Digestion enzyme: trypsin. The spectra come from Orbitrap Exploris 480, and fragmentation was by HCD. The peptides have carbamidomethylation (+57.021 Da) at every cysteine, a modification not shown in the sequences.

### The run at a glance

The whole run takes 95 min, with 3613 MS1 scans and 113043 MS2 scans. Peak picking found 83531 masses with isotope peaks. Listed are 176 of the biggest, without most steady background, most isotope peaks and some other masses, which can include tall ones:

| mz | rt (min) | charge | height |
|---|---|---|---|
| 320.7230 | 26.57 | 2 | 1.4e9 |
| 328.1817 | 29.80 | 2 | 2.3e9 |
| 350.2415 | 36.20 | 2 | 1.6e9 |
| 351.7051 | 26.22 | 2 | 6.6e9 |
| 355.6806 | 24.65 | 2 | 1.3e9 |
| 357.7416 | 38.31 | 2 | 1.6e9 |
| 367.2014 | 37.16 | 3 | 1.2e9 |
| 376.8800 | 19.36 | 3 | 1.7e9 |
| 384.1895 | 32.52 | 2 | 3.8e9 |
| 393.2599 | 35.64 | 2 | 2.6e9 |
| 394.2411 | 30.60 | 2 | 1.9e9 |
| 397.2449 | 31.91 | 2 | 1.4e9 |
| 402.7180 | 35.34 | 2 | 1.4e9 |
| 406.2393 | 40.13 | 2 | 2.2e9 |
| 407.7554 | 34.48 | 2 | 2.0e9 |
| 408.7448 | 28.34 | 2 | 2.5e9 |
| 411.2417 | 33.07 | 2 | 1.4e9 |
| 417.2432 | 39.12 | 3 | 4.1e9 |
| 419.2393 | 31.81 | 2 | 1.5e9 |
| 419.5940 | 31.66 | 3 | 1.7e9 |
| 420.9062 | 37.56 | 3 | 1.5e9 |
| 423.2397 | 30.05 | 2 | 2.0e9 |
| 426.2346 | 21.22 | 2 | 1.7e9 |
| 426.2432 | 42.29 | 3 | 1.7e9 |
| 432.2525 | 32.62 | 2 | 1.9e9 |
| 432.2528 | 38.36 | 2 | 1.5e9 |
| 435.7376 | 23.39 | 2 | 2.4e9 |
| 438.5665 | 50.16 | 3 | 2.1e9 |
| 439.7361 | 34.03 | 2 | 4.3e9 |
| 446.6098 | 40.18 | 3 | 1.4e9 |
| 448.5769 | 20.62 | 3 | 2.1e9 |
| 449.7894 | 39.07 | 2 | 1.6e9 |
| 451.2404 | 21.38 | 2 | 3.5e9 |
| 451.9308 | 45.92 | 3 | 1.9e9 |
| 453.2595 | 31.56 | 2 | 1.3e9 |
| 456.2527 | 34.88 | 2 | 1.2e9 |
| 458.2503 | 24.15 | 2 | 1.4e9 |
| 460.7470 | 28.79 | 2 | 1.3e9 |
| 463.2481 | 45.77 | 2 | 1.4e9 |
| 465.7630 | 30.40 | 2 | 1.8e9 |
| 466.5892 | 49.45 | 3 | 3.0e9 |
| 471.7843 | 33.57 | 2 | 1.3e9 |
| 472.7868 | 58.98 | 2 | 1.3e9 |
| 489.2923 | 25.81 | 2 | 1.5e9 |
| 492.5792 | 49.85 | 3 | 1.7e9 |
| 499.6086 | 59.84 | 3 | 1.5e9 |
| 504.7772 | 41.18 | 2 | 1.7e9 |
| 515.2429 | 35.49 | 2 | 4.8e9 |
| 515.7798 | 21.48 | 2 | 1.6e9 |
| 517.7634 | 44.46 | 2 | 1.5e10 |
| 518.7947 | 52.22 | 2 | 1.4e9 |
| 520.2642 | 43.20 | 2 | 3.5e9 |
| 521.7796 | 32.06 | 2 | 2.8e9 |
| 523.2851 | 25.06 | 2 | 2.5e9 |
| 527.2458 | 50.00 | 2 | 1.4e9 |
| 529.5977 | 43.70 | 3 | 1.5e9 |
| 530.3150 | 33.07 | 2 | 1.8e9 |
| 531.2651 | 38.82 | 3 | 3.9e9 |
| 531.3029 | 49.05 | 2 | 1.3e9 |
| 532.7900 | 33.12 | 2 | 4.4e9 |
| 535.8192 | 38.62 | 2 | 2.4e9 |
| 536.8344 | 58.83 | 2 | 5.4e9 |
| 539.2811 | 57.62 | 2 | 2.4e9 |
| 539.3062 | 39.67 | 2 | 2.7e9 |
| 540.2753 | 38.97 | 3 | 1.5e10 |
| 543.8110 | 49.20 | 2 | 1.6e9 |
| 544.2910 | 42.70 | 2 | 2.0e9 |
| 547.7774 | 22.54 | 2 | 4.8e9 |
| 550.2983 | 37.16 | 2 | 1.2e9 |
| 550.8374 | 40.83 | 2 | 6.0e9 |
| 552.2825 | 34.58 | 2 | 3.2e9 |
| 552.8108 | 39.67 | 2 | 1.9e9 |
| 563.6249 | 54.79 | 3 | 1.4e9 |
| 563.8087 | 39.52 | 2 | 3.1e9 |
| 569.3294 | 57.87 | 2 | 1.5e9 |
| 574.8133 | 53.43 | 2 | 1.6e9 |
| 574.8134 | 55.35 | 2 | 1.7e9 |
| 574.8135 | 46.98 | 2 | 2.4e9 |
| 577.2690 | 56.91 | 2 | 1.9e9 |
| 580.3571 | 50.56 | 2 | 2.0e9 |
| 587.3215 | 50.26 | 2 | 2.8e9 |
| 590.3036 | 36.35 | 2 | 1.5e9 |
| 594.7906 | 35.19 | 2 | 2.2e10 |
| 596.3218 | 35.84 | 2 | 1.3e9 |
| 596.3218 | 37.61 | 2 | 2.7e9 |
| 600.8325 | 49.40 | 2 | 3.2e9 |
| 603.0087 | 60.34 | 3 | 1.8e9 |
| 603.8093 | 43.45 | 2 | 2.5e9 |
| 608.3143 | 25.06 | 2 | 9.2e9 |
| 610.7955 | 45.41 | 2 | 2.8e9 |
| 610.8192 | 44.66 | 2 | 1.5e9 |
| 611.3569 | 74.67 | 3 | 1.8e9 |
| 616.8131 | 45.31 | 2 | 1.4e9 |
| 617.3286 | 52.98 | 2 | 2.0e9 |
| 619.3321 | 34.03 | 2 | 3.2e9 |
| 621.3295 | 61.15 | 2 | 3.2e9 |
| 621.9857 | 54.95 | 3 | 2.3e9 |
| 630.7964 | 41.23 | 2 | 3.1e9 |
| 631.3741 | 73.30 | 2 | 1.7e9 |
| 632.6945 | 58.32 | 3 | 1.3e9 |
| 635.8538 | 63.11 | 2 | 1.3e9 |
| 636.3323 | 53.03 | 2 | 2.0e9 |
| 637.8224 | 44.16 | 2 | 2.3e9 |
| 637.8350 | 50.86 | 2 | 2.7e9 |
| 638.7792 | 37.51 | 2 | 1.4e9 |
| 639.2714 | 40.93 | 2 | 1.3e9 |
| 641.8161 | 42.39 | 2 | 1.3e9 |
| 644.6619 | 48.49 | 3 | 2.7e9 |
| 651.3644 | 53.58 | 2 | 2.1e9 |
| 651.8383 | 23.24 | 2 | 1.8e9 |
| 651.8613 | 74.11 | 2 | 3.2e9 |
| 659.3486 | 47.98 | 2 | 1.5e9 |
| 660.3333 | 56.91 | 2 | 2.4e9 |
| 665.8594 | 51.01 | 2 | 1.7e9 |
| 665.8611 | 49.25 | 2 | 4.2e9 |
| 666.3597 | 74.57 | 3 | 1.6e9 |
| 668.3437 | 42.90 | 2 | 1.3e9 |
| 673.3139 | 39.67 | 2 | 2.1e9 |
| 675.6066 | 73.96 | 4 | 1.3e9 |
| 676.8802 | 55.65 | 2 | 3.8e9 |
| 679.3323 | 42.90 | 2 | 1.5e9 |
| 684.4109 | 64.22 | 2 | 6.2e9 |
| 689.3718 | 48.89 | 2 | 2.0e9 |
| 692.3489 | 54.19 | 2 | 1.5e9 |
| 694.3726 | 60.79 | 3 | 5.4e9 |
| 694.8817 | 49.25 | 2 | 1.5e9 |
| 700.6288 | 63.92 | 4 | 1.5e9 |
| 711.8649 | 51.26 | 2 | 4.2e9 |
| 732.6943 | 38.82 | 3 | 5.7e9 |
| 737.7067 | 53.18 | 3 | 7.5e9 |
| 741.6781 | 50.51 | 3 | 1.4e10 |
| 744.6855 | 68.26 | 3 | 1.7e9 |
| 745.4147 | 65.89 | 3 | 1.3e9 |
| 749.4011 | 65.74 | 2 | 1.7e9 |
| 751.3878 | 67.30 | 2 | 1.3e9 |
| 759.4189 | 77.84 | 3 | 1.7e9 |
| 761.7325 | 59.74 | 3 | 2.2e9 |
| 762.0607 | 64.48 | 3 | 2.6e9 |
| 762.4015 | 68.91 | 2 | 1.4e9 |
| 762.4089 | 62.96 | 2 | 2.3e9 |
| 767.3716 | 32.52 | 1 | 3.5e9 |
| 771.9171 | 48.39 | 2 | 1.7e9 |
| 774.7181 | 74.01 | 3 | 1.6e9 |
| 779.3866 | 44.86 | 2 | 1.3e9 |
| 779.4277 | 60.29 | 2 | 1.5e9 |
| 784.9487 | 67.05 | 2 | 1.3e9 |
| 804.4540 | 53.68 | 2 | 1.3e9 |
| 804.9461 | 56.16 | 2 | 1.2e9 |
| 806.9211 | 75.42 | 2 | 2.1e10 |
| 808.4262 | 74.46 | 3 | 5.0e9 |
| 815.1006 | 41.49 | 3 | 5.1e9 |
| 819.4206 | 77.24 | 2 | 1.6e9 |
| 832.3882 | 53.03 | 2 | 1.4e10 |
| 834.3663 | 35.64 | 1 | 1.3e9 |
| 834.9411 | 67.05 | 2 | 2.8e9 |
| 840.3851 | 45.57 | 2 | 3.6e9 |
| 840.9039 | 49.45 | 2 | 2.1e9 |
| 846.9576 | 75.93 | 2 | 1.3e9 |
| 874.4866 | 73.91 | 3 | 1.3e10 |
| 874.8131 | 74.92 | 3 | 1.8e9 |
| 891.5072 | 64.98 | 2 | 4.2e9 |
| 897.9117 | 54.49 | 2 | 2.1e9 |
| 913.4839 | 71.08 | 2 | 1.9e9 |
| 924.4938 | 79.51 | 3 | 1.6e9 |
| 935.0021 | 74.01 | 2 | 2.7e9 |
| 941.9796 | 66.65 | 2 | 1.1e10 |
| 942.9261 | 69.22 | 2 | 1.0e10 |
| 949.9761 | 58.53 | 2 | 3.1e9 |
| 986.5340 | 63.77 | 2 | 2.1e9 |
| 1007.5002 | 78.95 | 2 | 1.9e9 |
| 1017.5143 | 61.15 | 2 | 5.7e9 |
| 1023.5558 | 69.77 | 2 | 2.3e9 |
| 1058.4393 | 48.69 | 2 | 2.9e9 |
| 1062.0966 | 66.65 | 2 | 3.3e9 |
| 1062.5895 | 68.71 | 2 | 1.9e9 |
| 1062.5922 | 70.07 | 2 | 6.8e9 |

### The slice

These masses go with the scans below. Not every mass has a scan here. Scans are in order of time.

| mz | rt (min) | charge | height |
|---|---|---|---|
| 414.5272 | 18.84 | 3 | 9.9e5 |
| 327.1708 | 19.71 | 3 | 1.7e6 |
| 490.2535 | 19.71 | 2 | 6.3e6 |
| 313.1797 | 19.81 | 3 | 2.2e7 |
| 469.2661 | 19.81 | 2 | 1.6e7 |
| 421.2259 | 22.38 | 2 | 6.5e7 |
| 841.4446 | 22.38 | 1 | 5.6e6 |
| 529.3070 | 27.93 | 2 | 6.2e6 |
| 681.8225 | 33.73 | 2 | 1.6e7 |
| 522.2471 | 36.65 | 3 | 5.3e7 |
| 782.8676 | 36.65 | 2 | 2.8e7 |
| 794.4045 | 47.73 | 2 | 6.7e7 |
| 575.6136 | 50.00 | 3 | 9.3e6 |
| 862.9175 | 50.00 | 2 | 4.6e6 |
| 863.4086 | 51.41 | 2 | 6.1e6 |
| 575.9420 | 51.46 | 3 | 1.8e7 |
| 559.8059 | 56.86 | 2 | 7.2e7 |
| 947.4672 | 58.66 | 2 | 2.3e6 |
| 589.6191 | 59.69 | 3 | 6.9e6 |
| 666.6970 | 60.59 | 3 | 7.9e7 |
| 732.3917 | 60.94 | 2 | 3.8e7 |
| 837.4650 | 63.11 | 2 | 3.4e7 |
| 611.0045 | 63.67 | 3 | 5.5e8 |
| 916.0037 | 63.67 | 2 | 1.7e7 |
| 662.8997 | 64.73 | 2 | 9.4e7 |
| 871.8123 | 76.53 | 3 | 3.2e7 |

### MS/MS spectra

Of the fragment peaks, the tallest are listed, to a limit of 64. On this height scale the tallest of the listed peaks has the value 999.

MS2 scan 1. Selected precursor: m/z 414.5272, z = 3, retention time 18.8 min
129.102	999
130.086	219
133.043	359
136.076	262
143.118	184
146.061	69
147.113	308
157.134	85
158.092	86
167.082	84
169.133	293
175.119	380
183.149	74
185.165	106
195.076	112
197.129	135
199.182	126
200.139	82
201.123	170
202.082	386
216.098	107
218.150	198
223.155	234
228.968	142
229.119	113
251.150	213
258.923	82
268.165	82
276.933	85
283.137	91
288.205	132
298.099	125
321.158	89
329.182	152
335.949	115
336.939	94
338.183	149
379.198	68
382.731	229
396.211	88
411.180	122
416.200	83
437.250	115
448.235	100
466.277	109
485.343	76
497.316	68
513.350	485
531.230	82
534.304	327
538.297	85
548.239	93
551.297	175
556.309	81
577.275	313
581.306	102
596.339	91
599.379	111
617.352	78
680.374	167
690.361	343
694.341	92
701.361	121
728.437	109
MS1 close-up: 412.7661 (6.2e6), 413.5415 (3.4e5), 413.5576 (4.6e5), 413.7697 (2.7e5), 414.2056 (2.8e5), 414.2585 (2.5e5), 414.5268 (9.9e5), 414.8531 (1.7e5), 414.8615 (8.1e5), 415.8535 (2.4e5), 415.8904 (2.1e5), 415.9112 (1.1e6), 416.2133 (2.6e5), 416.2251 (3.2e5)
Candidate: CHLHCPVYR
Probability: 0.99
What each peak is: [(175.12, "y1"), (338.18, "y2"), (437.25, "y3"), (534.30, "y4"), (694.34, "y5"), (416.20, "y6++"), (298.10, "b2"), (411.18, "b3"), (548.24, "b4"), (158.09, "y1-NH3"), (321.16, "y2-NH3"), (133.04, "a1"), (136.08, "Imm-Y")]

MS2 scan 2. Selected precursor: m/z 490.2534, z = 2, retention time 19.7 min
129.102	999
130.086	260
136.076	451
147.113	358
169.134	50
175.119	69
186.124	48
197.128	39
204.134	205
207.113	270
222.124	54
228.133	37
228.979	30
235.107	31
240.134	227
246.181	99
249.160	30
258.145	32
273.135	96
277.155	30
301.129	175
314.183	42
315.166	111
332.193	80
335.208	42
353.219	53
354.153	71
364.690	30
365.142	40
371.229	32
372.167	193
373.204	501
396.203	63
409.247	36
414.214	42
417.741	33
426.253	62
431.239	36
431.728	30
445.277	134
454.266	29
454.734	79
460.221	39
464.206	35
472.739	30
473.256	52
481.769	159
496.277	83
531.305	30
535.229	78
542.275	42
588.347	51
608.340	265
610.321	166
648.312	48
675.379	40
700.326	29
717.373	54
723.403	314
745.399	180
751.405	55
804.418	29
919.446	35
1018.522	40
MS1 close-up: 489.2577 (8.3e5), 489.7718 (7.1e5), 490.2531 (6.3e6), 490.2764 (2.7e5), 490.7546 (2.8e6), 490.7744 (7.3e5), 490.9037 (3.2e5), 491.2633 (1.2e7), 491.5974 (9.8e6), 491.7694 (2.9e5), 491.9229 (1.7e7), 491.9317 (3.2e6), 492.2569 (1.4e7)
Candidate: AYHYLQGK
Probability: 0.99
What each peak is: [(147.11, "y1"), (204.13, "y2"), (332.19, "y3"), (445.28, "y4"), (608.34, "y5"), (745.40, "y6"), (373.20, "y6++"), (454.73, "y7++"), (235.11, "b2"), (372.17, "b3"), (535.23, "b4"), (648.31, "b5"), (129.10, "y1-H2O"), (130.09, "y1-NH3"), (186.12, "y2-H2O"), (314.18, "y3-H2O"), (315.17, "y3-NH3"), (364.69, "y6-NH3++"), (354.15, "b3-H2O"), (207.11, "a2"), (249.16, "int YL-CO"), (273.14, "int YH-CO"), (277.16, "int YL"), (301.13, "int YH"), (414.21, "int HYL"), (542.28, "int HYLQ"), (136.08, "Imm-Y")]

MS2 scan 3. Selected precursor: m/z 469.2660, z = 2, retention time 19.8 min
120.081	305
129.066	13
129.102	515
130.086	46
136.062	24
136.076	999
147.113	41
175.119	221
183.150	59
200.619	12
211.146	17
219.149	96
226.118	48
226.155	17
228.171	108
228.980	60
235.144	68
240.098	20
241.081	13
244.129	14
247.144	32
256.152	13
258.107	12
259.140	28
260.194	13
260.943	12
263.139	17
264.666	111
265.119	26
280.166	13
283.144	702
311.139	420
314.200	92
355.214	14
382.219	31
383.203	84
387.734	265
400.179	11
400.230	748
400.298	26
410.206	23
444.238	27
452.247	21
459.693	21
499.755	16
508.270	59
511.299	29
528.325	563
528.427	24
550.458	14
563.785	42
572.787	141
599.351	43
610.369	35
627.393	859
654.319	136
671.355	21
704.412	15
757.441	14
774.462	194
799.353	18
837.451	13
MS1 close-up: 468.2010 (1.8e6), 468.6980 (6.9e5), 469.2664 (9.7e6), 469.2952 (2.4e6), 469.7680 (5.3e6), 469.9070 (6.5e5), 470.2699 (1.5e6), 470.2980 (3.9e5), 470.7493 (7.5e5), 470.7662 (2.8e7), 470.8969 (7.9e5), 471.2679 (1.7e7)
Candidate: YFVKPQR
Probability: 0.95
What each peak is: [(175.12, "y1"), (400.23, "y3"), (528.33, "y4"), (264.67, "y4++"), (627.39, "y5"), (314.20, "y5++"), (774.46, "y6"), (387.73, "y6++"), (311.14, "b2"), (410.21, "b3"), (382.22, "y3-H2O"), (383.20, "y3-NH3"), (511.30, "y4-NH3"), (256.15, "y4-NH3++"), (610.37, "y5-NH3"), (757.44, "y6-NH3"), (283.14, "a2"), (219.15, "int FV-CO"), (226.12, "int PQ"), (226.16, "int KP"), (228.17, "int VK"), (247.14, "int FV"), (120.08, "Imm-F"), (136.08, "Imm-Y")]

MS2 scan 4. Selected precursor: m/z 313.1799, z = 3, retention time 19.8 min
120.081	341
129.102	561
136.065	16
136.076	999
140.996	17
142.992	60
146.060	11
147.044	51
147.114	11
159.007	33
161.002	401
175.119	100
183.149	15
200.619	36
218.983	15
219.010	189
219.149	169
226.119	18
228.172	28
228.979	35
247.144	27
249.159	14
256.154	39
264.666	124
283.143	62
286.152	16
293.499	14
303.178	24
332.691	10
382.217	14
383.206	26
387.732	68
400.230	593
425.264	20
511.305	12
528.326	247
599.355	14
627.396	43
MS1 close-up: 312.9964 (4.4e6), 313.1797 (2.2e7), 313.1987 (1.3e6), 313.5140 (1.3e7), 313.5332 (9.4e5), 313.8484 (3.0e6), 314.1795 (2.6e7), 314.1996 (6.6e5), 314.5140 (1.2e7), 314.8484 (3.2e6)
The same neutral mass as scan 3, at another charge and at about the same time. The peaks in common include scan 3's y1, y3, y4, y4++, y5 and y6++.
Candidate: YFVKPQR
Probability: 0.99
What each peak is: [(175.12, "y1"), (303.18, "y2"), (400.23, "y3"), (200.62, "y3++"), (528.33, "y4"), (264.67, "y4++"), (627.40, "y5"), (387.73, "y6++"), (286.15, "y2-NH3"), (382.22, "y3-H2O"), (383.21, "y3-NH3"), (511.31, "y4-NH3"), (256.15, "y4-NH3++"), (283.14, "a2"), (219.15, "int FV-CO"), (226.12, "int PQ"), (228.17, "int VK"), (247.14, "int FV"), (120.08, "Imm-F"), (136.08, "Imm-Y")]

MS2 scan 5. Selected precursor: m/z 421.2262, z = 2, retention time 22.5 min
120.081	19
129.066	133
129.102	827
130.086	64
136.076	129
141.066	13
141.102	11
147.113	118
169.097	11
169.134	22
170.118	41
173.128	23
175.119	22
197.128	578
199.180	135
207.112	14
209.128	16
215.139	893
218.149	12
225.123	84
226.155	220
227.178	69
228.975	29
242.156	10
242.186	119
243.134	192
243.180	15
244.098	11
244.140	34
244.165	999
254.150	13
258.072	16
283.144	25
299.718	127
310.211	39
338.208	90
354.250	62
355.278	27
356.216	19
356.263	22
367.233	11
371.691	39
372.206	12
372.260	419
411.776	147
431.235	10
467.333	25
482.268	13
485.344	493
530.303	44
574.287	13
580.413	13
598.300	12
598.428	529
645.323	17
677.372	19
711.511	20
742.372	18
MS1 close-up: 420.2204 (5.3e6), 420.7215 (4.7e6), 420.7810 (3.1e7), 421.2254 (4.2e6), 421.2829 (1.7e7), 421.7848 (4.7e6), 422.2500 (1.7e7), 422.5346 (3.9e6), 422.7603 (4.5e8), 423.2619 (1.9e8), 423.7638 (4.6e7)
Candidate: VPAYYTK
Probability: 0.90
What each peak is: [(147.11, "y1"), (574.29, "y4"), (645.32, "y5"), (742.37, "y6"), (371.69, "y6++"), (197.13, "b2"), (129.10, "y1-H2O"), (130.09, "y1-NH3"), (169.13, "a2"), (136.08, "Imm-Y")]

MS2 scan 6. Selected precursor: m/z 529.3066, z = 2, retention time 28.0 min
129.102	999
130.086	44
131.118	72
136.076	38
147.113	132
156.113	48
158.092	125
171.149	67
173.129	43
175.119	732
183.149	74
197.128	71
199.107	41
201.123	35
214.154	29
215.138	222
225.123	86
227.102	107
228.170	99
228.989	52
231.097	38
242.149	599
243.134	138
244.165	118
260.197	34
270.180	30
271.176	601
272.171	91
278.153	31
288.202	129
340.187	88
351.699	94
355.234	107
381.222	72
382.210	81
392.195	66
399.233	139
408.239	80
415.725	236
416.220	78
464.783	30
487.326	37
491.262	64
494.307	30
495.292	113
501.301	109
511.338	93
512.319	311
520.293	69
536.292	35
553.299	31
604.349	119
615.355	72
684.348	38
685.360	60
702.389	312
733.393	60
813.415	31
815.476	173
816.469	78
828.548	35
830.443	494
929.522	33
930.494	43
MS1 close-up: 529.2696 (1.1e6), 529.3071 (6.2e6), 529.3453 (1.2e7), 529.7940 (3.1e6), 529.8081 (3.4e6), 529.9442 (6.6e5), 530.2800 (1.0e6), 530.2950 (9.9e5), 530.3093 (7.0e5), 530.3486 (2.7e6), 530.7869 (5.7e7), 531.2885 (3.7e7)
Candidate: KVPEIVNMK
Probability: 0.99
What each peak is: [(147.11, "y1"), (278.15, "y2"), (392.20, "y3"), (491.26, "y4"), (604.35, "y5"), (733.39, "y6"), (830.44, "y7"), (415.73, "y7++"), (929.52, "y8"), (228.17, "b2"), (129.10, "y1-H2O"), (130.09, "y1-NH3"), (813.42, "y7-NH3")]

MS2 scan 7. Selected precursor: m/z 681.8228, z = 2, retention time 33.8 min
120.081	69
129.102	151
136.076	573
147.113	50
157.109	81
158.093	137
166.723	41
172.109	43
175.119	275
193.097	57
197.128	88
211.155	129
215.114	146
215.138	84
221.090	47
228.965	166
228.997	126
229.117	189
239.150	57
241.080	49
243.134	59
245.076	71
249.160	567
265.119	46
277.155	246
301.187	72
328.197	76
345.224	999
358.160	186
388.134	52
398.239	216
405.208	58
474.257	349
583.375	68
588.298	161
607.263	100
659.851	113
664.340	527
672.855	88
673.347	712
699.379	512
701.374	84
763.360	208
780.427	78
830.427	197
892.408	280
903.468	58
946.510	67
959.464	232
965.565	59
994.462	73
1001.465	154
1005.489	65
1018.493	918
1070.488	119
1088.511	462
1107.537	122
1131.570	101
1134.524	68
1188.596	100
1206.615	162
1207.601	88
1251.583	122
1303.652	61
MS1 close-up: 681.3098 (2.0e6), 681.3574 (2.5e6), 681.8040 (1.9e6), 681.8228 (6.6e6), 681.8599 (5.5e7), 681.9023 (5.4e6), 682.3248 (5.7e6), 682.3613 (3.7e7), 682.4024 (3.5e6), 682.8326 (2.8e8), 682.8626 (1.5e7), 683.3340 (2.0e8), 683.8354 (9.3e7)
Candidate: IDEIEGVSDTER
Probability: 0.90
What each peak is: [(175.12, "y1"), (405.21, "y3"), (607.26, "y5"), (763.36, "y7"), (892.41, "y8"), (1005.49, "y9"), (1134.52, "y10"), (229.12, "b2"), (358.16, "b3"), (157.11, "y1-H2O"), (158.09, "y1-NH3")]

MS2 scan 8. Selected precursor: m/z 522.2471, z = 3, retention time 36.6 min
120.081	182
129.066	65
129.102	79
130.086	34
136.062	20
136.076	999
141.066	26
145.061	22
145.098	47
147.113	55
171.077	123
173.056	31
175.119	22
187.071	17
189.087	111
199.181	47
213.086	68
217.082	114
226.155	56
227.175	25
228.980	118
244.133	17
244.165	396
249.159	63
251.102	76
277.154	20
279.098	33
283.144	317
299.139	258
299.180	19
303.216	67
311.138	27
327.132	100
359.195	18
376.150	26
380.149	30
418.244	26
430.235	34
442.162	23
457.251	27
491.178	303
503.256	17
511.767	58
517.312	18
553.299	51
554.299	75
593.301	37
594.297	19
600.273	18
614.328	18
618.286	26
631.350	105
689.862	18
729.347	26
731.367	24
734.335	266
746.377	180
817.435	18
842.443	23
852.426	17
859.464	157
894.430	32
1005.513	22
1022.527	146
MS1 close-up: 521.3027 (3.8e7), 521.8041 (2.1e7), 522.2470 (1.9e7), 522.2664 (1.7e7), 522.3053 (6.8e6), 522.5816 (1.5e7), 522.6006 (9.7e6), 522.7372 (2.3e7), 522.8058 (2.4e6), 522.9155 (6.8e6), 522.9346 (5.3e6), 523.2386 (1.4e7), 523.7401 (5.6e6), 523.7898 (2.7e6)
Candidate: TDYYYLDNVDRK
Probability: 0.99
What each peak is: [(147.11, "y1"), (303.22, "y2"), (418.24, "y3"), (517.31, "y4"), (631.35, "y5"), (746.38, "y6"), (859.46, "y7"), (430.24, "y7++"), (1022.53, "y8"), (511.77, "y8++"), (593.30, "y9++"), (217.08, "b2"), (380.15, "b3"), (129.10, "y1-H2O"), (130.09, "y1-NH3"), (614.33, "y5-NH3"), (729.35, "y6-NH3"), (842.44, "y7-NH3"), (1005.51, "y8-NH3"), (503.26, "y8-NH3++"), (189.09, "a2"), (249.16, "int YL-CO"), (251.10, "int DY-CO"), (277.15, "int YL"), (279.10, "int DY"), (299.14, "int YY-CO"), (327.13, "int YY"), (442.16, "int DYY"), (136.08, "Imm-Y")]

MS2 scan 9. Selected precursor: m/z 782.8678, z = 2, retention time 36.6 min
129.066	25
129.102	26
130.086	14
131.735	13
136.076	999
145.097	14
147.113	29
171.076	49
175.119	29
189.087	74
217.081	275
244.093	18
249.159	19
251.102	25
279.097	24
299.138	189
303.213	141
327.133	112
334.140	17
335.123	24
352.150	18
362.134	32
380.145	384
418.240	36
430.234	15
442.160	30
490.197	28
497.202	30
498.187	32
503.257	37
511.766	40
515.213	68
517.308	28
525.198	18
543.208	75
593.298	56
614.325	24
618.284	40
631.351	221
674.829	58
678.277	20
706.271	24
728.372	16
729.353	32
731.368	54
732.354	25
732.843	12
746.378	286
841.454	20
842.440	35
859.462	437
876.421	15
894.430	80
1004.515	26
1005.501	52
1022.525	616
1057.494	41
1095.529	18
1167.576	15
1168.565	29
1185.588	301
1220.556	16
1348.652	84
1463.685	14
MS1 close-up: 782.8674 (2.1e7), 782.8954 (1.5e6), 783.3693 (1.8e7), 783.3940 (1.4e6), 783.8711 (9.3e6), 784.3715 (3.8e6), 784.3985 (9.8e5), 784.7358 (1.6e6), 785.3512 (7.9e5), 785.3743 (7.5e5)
The same neutral mass as scan 8, at another charge and at about the same time. The peaks in common include that scan's y4, y5, y6, y7, y7++, y8, y8++ and y9++.
Candidate: TDYYYLDNVDRK
Probability: 0.99
What each peak is: [(147.11, "y1"), (303.21, "y2"), (418.24, "y3"), (517.31, "y4"), (631.35, "y5"), (746.38, "y6"), (859.46, "y7"), (430.23, "y7++"), (1022.53, "y8"), (511.77, "y8++"), (1185.59, "y9"), (593.30, "y9++"), (1348.65, "y10"), (674.83, "y10++"), (1463.69, "y11"), (217.08, "b2"), (380.15, "b3"), (543.21, "b4"), (706.27, "b5"), (129.10, "y1-H2O"), (130.09, "y1-NH3"), (614.33, "y5-NH3"), (728.37, "y6-H2O"), (729.35, "y6-NH3"), (841.45, "y7-H2O"), (842.44, "y7-NH3"), (1004.52, "y8-H2O"), (1005.50, "y8-NH3"), (503.26, "y8-NH3++"), (1167.58, "y9-H2O"), (1168.57, "y9-NH3"), (362.13, "b3-H2O"), (525.20, "b4-H2O"), (189.09, "a2"), (352.15, "a3"), (515.21, "a4"), (678.28, "a5"), (251.10, "int DY-CO"), (279.10, "int DY"), (299.14, "int YY-CO"), (327.13, "int YY"), (442.16, "int DYY"), (490.20, "int YYY"), (136.08, "Imm-Y")]

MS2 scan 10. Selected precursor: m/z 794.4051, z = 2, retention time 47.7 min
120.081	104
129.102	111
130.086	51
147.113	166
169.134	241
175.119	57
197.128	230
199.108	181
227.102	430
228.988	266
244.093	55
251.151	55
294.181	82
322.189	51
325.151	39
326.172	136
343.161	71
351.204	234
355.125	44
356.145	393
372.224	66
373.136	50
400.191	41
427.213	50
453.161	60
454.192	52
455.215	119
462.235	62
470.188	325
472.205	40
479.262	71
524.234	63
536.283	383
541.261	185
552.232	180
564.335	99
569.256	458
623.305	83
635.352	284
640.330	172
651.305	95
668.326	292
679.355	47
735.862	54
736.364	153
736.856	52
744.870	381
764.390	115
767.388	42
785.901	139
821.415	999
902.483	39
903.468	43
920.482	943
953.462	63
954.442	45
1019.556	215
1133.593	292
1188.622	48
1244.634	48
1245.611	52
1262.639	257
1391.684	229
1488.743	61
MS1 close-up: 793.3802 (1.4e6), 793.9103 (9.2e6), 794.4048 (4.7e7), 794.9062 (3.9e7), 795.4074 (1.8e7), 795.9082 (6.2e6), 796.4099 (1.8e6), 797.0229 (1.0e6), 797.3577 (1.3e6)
Candidate: VPEENVVGEVGQGFK
Probability: 0.99
What each peak is: [(147.11, "y1"), (294.18, "y2"), (351.20, "y3"), (479.26, "y4"), (536.28, "y5"), (635.35, "y6"), (764.39, "y7"), (821.42, "y8"), (920.48, "y9"), (1019.56, "y10"), (1133.59, "y11"), (1262.64, "y12"), (1391.68, "y13"), (1488.74, "y14"), (744.87, "y14++"), (197.13, "b2"), (326.17, "b3"), (455.22, "b4"), (569.26, "b5"), (668.33, "b6"), (767.39, "b7"), (953.46, "b9"), (129.10, "y1-H2O"), (130.09, "y1-NH3"), (462.24, "y4-NH3"), (902.48, "y9-H2O"), (1244.63, "y12-H2O"), (1245.61, "y12-NH3"), (623.31, "y12-NH3++"), (735.86, "y14-H2O++"), (736.36, "y14-NH3++"), (552.23, "b5-NH3"), (651.31, "b6-NH3"), (169.13, "a2"), (541.26, "a5"), (640.33, "a6"), (199.11, "int PE-CO"), (227.10, "int PE"), (244.09, "int EN"), (325.15, "int ENV-H2O"), (343.16, "int ENV"), (355.13, "int EEN-H2O"), (356.15, "int PEE"), (373.14, "int EEN"), (470.19, "int PEEN"), (472.21, "int EENV"), (120.08, "Imm-F")]

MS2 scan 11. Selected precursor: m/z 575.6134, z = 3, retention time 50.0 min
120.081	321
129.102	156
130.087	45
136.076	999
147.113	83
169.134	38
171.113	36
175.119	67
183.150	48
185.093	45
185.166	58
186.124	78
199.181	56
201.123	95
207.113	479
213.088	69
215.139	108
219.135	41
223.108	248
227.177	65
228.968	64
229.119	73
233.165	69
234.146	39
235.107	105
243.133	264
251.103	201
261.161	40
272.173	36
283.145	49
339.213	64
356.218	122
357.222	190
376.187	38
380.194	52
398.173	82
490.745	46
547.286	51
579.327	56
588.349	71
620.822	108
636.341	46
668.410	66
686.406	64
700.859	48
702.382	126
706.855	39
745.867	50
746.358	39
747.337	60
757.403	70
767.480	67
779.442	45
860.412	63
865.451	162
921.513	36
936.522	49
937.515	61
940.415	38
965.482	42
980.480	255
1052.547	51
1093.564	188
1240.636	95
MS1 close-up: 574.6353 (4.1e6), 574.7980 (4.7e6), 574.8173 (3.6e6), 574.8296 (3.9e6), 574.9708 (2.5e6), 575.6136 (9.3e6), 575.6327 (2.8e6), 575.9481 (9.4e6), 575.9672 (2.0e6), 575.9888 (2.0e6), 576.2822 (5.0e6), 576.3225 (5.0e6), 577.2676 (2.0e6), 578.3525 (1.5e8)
Candidate: AYSYFLDYNGLRDK
Probability: 0.99
What each peak is: [(147.11, "y1"), (588.35, "y5"), (702.38, "y6"), (865.45, "y7"), (980.48, "y8"), (490.75, "y8++"), (1093.56, "y9"), (547.29, "y9++"), (1240.64, "y10"), (620.82, "y10++"), (745.87, "y12++"), (235.11, "b2"), (129.10, "y1-H2O"), (130.09, "y1-NH3"), (207.11, "a2"), (171.11, "int GL"), (201.12, "int LD-CO"), (223.11, "int YS-CO"), (229.12, "int LD"), (233.17, "int FL-CO"), (251.10, "int YS"), (261.16, "int FL"), (376.19, "int FLD"), (398.17, "int SYF"), (120.08, "Imm-F"), (136.08, "Imm-Y")]

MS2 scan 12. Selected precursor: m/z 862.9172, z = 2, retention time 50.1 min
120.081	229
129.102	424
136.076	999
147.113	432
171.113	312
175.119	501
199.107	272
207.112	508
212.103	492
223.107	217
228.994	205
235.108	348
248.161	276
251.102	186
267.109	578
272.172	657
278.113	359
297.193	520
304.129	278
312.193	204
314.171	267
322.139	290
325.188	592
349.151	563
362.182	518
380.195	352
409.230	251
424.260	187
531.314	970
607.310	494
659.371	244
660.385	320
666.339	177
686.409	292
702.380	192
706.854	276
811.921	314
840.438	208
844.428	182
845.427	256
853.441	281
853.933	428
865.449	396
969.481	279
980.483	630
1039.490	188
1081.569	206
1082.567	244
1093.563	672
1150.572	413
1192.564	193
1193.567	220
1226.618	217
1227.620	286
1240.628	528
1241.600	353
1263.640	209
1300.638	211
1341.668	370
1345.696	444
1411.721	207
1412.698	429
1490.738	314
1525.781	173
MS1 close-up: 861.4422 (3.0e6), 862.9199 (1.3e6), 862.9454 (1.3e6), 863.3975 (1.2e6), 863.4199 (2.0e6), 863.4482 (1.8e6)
The same neutral mass as scan 11, at another charge and at about the same time. The peaks in common include scan 11's b2, y1, y6, y7, y8, y9 and y10.
Candidate: AYSYFLDYNGLRDK
Probability: 0.99
What each peak is: [(147.11, "y1"), (702.38, "y6"), (865.45, "y7"), (980.48, "y8"), (1093.56, "y9"), (1240.63, "y10"), (1490.74, "y12"), (235.11, "b2"), (322.14, "b3"), (129.10, "y1-H2O"), (304.13, "b3-H2O"), (207.11, "a2"), (120.08, "Imm-F"), (136.08, "Imm-Y")]

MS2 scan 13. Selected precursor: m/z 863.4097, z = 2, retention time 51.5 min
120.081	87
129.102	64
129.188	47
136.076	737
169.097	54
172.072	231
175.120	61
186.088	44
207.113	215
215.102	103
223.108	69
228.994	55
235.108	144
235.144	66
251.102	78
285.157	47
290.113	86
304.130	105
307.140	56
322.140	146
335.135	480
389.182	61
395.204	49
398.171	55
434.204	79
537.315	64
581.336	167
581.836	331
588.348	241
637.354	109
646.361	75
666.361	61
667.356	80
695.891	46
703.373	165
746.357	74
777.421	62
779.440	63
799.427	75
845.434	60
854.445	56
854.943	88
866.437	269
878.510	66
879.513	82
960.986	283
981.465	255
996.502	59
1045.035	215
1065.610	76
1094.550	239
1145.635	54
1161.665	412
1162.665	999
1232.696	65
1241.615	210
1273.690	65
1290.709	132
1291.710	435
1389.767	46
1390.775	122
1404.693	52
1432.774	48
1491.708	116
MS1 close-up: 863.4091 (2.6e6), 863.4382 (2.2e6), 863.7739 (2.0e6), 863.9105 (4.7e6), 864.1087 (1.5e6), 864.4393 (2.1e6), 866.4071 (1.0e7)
Relative to scan 12, this peptide measures about 0.99 Da heavier. The peaks in common include that scan's b2 and b3. Shifted by that mass: that scan's y6 to 703.37, y7 to 866.44, y8 to 981.47, y9 to 1094.55, y10 to 1241.62.
Candidate: AYSYFLDYN(deam)GLRDK
Probability: 0.99
What each peak is: [(588.35, "y5"), (703.37, "y6"), (866.44, "y7"), (981.47, "y8"), (1094.55, "y9"), (1241.62, "y10"), (1404.69, "y11"), (1491.71, "y12"), (746.36, "y12++"), (235.11, "b2"), (322.14, "b3"), (129.10, "y1-H2O"), (304.13, "b3-H2O"), (207.11, "a2"), (398.17, "int SYF"), (120.08, "Imm-F"), (136.08, "Imm-Y")]

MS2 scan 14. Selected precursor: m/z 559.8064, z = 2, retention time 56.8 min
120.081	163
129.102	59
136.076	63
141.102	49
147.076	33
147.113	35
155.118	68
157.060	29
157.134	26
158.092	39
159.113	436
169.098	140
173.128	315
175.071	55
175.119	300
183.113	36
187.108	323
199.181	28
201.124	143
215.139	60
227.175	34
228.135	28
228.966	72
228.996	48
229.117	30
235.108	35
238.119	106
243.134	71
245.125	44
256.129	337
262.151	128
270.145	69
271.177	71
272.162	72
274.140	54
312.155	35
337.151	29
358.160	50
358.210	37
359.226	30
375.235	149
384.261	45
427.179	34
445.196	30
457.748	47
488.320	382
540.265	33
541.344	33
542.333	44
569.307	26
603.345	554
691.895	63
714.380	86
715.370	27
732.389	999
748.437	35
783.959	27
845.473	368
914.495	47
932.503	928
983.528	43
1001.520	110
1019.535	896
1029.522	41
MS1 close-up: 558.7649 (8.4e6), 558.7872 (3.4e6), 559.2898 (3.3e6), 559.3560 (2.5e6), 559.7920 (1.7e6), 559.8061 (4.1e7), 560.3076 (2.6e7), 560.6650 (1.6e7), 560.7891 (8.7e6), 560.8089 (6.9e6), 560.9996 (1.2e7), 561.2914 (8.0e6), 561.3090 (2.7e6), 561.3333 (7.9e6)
Candidate: VSSLEDLLSR
Probability: 0.99
What each peak is: [(175.12, "y1"), (262.15, "y2"), (375.24, "y3"), (488.32, "y4"), (603.35, "y5"), (732.39, "y6"), (845.47, "y7"), (932.50, "y8"), (1019.54, "y9"), (187.11, "b2"), (274.14, "b3"), (158.09, "y1-NH3"), (245.13, "y2-NH3"), (358.21, "y3-NH3"), (714.38, "y6-H2O"), (914.50, "y8-H2O"), (457.75, "y8-H2O++"), (1001.52, "y9-H2O"), (169.10, "b2-H2O"), (256.13, "b3-H2O"), (159.11, "a2"), (147.08, "int SS-CO"), (157.06, "int SS-H2O"), (173.13, "int SL-CO"), (175.07, "int SS"), (183.11, "int SL-H2O"), (199.18, "int LL-CO"), (201.12, "int SL"), (215.14, "int LE-CO"), (227.18, "int LL"), (229.12, "int DL"), (243.13, "int LE"), (358.16, "int LED"), (445.20, "int SLED")]

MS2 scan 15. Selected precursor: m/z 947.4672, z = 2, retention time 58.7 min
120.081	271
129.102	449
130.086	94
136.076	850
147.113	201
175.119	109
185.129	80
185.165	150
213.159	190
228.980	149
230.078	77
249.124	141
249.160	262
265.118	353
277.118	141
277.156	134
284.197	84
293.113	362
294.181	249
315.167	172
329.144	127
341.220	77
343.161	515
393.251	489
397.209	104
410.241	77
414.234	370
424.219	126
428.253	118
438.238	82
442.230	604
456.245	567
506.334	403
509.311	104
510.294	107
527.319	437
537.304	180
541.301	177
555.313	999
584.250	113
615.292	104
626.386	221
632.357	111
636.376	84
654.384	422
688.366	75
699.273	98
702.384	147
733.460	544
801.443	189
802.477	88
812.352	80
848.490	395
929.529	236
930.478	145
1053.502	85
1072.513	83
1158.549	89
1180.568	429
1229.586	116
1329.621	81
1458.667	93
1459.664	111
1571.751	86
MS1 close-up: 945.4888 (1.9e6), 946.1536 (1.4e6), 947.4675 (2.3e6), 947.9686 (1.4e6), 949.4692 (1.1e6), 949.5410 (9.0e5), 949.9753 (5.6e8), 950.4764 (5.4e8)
Candidate: VLESADVPSAIIDYCNK
Probability: 0.85
What each peak is: [(147.11, "y1"), (584.25, "y4"), (699.27, "y5"), (812.35, "y6"), (1180.57, "y10"), (213.16, "b2"), (615.29, "b6"), (129.10, "y1-H2O"), (130.09, "y1-NH3"), (185.17, "a2"), (136.08, "Imm-Y")]

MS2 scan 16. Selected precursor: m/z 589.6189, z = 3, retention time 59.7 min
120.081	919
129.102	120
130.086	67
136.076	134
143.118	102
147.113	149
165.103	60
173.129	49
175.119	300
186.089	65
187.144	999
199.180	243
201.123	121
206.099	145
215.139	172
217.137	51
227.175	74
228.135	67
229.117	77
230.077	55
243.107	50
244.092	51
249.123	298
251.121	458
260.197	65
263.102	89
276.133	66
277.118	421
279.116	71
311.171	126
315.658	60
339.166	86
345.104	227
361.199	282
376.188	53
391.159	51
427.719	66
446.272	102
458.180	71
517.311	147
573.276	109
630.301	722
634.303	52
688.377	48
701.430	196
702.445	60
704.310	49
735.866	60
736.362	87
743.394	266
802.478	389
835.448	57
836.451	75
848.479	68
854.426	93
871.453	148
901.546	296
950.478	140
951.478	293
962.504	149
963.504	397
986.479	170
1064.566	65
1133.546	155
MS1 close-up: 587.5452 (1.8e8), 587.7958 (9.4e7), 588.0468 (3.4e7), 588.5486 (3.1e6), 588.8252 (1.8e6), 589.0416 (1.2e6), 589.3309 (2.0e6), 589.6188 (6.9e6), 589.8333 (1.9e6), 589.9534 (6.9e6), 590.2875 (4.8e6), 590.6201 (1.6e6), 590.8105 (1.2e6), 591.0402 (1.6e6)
Candidate: MFQGGIFDQLGGGFHR
Probability: 0.90
What each peak is: [(175.12, "y1"), (315.66, "y6++"), (743.39, "y7"), (871.45, "y8"), (986.48, "y9"), (1133.55, "y10"), (279.12, "b2"), (634.30, "b6"), (854.43, "y8-NH3"), (427.72, "y8-NH3++"), (735.87, "y14-H2O++"), (736.36, "y14-NH3++"), (251.12, "a2"), (228.14, "int GGI"), (243.11, "int QGG"), (376.19, "int IFD"), (391.16, "int FDQ"), (120.08, "Imm-F")]

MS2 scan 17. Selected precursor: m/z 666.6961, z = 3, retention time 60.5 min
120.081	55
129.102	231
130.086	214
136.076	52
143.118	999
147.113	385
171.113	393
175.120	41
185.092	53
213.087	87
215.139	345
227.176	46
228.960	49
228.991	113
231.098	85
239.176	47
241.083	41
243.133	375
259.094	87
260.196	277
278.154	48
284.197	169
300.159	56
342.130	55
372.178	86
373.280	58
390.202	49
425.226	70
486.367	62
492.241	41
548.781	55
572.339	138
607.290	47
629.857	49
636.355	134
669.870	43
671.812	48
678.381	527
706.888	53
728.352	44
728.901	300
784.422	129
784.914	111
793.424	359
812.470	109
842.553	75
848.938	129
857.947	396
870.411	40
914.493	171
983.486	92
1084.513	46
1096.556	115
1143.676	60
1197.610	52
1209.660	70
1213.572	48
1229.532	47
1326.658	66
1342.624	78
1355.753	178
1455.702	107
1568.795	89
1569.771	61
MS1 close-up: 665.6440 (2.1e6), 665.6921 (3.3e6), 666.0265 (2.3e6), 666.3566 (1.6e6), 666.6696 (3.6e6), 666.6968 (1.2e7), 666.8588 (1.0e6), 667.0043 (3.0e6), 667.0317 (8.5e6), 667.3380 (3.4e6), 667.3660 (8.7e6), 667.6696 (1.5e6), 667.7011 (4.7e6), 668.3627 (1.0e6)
Candidate: GILEETPDS(fo)VDKAELLLK
Probability: 0.70
What each peak is: [(147.11, "y1"), (260.20, "y2"), (373.28, "y3"), (486.37, "y4"), (1143.68, "y10"), (572.34, "y10++"), (629.86, "y11++"), (1355.75, "y12"), (678.38, "y12++"), (728.90, "y13++"), (793.42, "y14++"), (857.95, "y15++"), (914.49, "y16++"), (171.11, "b2"), (284.20, "b3"), (129.10, "y1-H2O"), (130.09, "y1-NH3"), (669.87, "y12-NH3++"), (1568.80, "y14-NH3"), (784.42, "y14-H2O++"), (784.91, "y14-NH3++"), (848.94, "y15-H2O++"), (143.12, "a2"), (185.09, "int PD-CO"), (213.09, "int PD"), (215.14, "int LE-CO"), (227.18, "int IL"), (231.10, "int ET"), (241.08, "int EE-H2O"), (243.13, "int LE"), (259.09, "int EE"), (372.18, "int LEE")]

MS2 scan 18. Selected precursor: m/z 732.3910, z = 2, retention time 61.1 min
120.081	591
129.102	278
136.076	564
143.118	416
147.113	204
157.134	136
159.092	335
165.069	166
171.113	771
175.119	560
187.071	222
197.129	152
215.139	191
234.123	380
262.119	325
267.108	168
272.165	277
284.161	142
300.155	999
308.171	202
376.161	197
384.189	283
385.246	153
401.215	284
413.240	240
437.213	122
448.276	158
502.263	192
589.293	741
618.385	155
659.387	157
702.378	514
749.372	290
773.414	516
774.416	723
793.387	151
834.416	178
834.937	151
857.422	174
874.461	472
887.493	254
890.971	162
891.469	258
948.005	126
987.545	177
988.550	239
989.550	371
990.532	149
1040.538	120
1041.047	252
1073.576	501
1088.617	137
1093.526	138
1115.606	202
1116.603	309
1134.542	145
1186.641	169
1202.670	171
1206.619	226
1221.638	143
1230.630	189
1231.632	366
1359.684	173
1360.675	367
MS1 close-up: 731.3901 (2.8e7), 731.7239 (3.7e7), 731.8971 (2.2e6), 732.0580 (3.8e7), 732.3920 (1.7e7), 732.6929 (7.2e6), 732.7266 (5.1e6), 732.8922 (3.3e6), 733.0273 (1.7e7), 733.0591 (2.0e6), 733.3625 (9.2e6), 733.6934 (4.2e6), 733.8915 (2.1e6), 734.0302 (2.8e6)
Candidate: NFNVEEIGISTLK
Probability: 0.90
What each peak is: [(147.11, "y1"), (448.28, "y4"), (618.39, "y6"), (989.55, "y9"), (1088.62, "y10"), (1202.67, "y11"), (262.12, "b2"), (376.16, "b3"), (129.10, "y1-H2O"), (234.12, "a2"), (120.08, "Imm-F")]
Probable co-eluting peptide: IGEILGLHEDQLTALSTPER [z=3] - b2 171.11, y1 175.12, b3 300.16, y3 401.22, b4 413.24, y4 502.26, y5 589.29, y6 702.38, y7 773.41, y8 874.46, y9 987.55, y10 1115.61, y11 1230.63

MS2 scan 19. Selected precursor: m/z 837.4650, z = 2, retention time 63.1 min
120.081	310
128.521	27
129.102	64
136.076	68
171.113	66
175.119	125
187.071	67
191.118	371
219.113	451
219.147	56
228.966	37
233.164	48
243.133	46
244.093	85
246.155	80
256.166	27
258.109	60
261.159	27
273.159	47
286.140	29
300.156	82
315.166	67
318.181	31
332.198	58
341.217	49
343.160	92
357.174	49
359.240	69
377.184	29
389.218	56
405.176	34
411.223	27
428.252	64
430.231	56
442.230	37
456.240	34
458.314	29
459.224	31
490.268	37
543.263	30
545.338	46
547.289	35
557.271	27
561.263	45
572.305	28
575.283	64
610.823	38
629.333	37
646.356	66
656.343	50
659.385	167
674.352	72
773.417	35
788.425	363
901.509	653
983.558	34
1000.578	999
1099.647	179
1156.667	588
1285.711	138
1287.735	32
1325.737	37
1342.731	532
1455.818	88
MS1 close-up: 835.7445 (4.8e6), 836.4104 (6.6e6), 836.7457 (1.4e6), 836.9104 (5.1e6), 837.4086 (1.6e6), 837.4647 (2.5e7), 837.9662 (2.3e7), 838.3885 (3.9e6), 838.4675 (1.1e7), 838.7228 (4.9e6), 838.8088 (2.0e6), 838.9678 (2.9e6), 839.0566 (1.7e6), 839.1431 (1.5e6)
Candidate: AFIGEGVVIENSVIAR
Probability: 0.99
What each peak is: [(175.12, "y1"), (246.16, "y2"), (359.24, "y3"), (545.34, "y5"), (659.39, "y6"), (788.43, "y7"), (901.51, "y8"), (1000.58, "y9"), (1099.65, "y10"), (1156.67, "y11"), (1285.71, "y12"), (1342.73, "y13"), (1455.82, "y14"), (219.11, "b2"), (332.20, "b3"), (389.22, "b4"), (575.28, "b6"), (674.35, "b7"), (773.42, "b8"), (983.56, "y9-NH3"), (557.27, "b6-H2O"), (656.34, "b7-H2O"), (191.12, "a2"), (547.29, "a6"), (646.36, "a7"), (171.11, "int IG"), (187.07, "int GE"), (233.16, "int FI-CO"), (243.13, "int IE"), (244.09, "int EN"), (256.17, "int GVV"), (261.16, "int FI"), (286.14, "int EGV"), (300.16, "int IGE"), (318.18, "int FIG"), (343.16, "int GEGV"), (357.17, "int IEN"), (120.08, "Imm-F")]

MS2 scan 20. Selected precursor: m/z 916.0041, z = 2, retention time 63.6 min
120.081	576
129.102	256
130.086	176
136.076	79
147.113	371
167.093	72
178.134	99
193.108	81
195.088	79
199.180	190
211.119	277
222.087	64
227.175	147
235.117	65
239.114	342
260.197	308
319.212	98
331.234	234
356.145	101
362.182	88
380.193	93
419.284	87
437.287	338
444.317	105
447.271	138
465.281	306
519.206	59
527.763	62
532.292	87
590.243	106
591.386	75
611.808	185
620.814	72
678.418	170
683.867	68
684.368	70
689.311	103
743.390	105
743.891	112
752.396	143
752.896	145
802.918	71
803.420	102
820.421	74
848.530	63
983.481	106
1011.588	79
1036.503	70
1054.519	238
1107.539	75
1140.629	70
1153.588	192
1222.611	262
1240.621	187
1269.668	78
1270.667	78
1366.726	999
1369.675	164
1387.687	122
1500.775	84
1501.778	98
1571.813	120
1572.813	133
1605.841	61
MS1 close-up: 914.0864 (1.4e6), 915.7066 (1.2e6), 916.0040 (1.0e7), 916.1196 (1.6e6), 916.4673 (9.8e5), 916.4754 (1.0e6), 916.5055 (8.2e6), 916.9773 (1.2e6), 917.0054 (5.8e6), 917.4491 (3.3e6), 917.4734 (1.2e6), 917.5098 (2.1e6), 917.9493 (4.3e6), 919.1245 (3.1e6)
Candidate: IITHPEEYAVSFLALK
Probability: 0.99
What each peak is: [(147.11, "y1"), (260.20, "y2"), (331.23, "y3"), (444.32, "y4"), (591.39, "y5"), (678.42, "y6"), (848.53, "y8"), (1011.59, "y9"), (1140.63, "y10"), (1269.67, "y11"), (1366.73, "y12"), (683.87, "y12++"), (752.40, "y13++"), (802.92, "y14++"), (227.18, "b2"), (465.28, "b4"), (820.42, "b7"), (983.48, "b8"), (1054.52, "b9"), (527.76, "b9++"), (1153.59, "b10"), (1240.62, "b11"), (620.81, "b11++"), (1387.69, "b12"), (1500.78, "b13"), (1571.81, "b14"), (129.10, "y1-H2O"), (130.09, "y1-NH3"), (743.39, "y13-H2O++"), (447.27, "b4-H2O"), (1036.50, "b9-H2O"), (1222.61, "b11-H2O"), (611.81, "b11-H2O++"), (1369.68, "b12-H2O"), (199.18, "a2"), (437.29, "a4"), (211.12, "int TH-CO"), (235.12, "int HP"), (239.11, "int TH"), (356.15, "int PEE"), (519.21, "int PEEY"), (590.24, "int PEEYA"), (689.31, "int PEEYAV"), (120.08, "Imm-F"), (136.08, "Imm-Y"), (684.37, "y12++ iso1"), (743.89, "y13-H2O++ iso1"), (752.90, "y13++ iso1"), (803.42, "y14++ iso1"), (1270.67, "y11 iso1"), (1501.78, "b13 iso1"), (1572.81, "b14 iso1")]

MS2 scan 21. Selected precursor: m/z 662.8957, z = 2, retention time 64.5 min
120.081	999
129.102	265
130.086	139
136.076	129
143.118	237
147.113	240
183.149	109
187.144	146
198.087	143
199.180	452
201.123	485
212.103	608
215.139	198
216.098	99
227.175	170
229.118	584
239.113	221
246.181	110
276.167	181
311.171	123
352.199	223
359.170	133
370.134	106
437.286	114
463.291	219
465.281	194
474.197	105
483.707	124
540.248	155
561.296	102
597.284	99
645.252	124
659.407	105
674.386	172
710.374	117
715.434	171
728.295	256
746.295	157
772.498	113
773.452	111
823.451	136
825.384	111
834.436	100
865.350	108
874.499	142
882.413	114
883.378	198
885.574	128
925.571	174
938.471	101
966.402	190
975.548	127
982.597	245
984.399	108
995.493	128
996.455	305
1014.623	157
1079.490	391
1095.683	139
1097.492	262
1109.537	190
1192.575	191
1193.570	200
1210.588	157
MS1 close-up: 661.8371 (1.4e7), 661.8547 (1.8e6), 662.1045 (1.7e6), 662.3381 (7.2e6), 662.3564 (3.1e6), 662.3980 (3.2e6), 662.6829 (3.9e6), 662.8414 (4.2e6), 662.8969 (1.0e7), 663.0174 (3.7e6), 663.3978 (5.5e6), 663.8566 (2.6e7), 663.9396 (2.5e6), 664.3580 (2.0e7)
Candidate: PNVELILNSVVK
Probability: 0.90
What each peak is: [(147.11, "y1"), (246.18, "y2"), (659.41, "y6"), (772.50, "y7"), (885.57, "y8"), (1014.62, "y9"), (212.10, "b2"), (311.17, "b3"), (129.10, "y1-H2O"), (130.09, "y1-NH3"), (1095.68, "y10-H2O")]

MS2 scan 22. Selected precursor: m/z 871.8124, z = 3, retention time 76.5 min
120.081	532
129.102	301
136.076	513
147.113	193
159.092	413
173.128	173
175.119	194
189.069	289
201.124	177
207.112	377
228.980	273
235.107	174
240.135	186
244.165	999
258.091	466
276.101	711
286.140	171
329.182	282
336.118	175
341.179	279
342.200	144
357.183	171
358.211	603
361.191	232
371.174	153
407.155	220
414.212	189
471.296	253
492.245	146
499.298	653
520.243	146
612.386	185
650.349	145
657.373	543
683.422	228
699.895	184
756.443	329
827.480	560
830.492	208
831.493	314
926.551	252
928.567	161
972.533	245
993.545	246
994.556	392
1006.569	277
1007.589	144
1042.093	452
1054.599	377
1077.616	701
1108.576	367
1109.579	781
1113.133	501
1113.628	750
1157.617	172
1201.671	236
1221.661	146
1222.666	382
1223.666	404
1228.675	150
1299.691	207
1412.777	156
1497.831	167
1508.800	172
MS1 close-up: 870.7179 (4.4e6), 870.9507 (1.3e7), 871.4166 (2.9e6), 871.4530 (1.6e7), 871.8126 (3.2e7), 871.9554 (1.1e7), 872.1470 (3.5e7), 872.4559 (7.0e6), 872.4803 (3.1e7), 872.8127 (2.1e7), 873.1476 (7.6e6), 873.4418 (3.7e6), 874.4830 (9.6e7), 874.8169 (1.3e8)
Candidate: no reliable match

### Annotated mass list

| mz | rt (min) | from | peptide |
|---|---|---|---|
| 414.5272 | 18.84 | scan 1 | CHLHCPVYR |
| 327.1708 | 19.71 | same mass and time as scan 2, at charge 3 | AYHYLQGK |
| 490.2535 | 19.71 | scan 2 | AYHYLQGK |
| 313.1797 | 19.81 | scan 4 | YFVKPQR |
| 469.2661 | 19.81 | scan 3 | YFVKPQR |
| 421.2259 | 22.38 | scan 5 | VPAYYTK |
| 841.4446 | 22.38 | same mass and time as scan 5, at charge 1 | VPAYYTK |
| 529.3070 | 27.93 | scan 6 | KVPEIVNMK |
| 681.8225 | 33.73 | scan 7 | IDEIEGVSDTER |
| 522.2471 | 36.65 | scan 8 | TDYYYLDNVDRK |
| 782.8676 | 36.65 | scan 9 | TDYYYLDNVDRK |
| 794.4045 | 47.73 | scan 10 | VPEENVVGEVGQGFK |
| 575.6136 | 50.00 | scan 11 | AYSYFLDYNGLRDK |
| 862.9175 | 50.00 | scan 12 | AYSYFLDYNGLRDK |
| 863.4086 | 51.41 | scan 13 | AYSYFLDYN(deam)GLRDK |
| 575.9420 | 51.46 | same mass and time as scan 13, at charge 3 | AYSYFLDYN(deam)GLRDK |
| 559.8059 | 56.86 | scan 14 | VSSLEDLLSR |
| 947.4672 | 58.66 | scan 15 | VLESADVPSAIIDYCNK |
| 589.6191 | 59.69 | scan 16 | MFQGGIFDQLGGGFHR |
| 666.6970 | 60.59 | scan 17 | GILEETPDS(fo)VDKAELLLK (uncertain) |
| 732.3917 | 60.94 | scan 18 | NFNVEEIGISTLK |
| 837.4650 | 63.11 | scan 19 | AFIGEGVVIENSVIAR |
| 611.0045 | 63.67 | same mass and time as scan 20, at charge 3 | IITHPEEYAVSFLALK |
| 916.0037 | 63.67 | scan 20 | IITHPEEYAVSFLALK |
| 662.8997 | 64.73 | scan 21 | PNVELILNSVVK |
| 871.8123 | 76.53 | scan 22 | not assigned |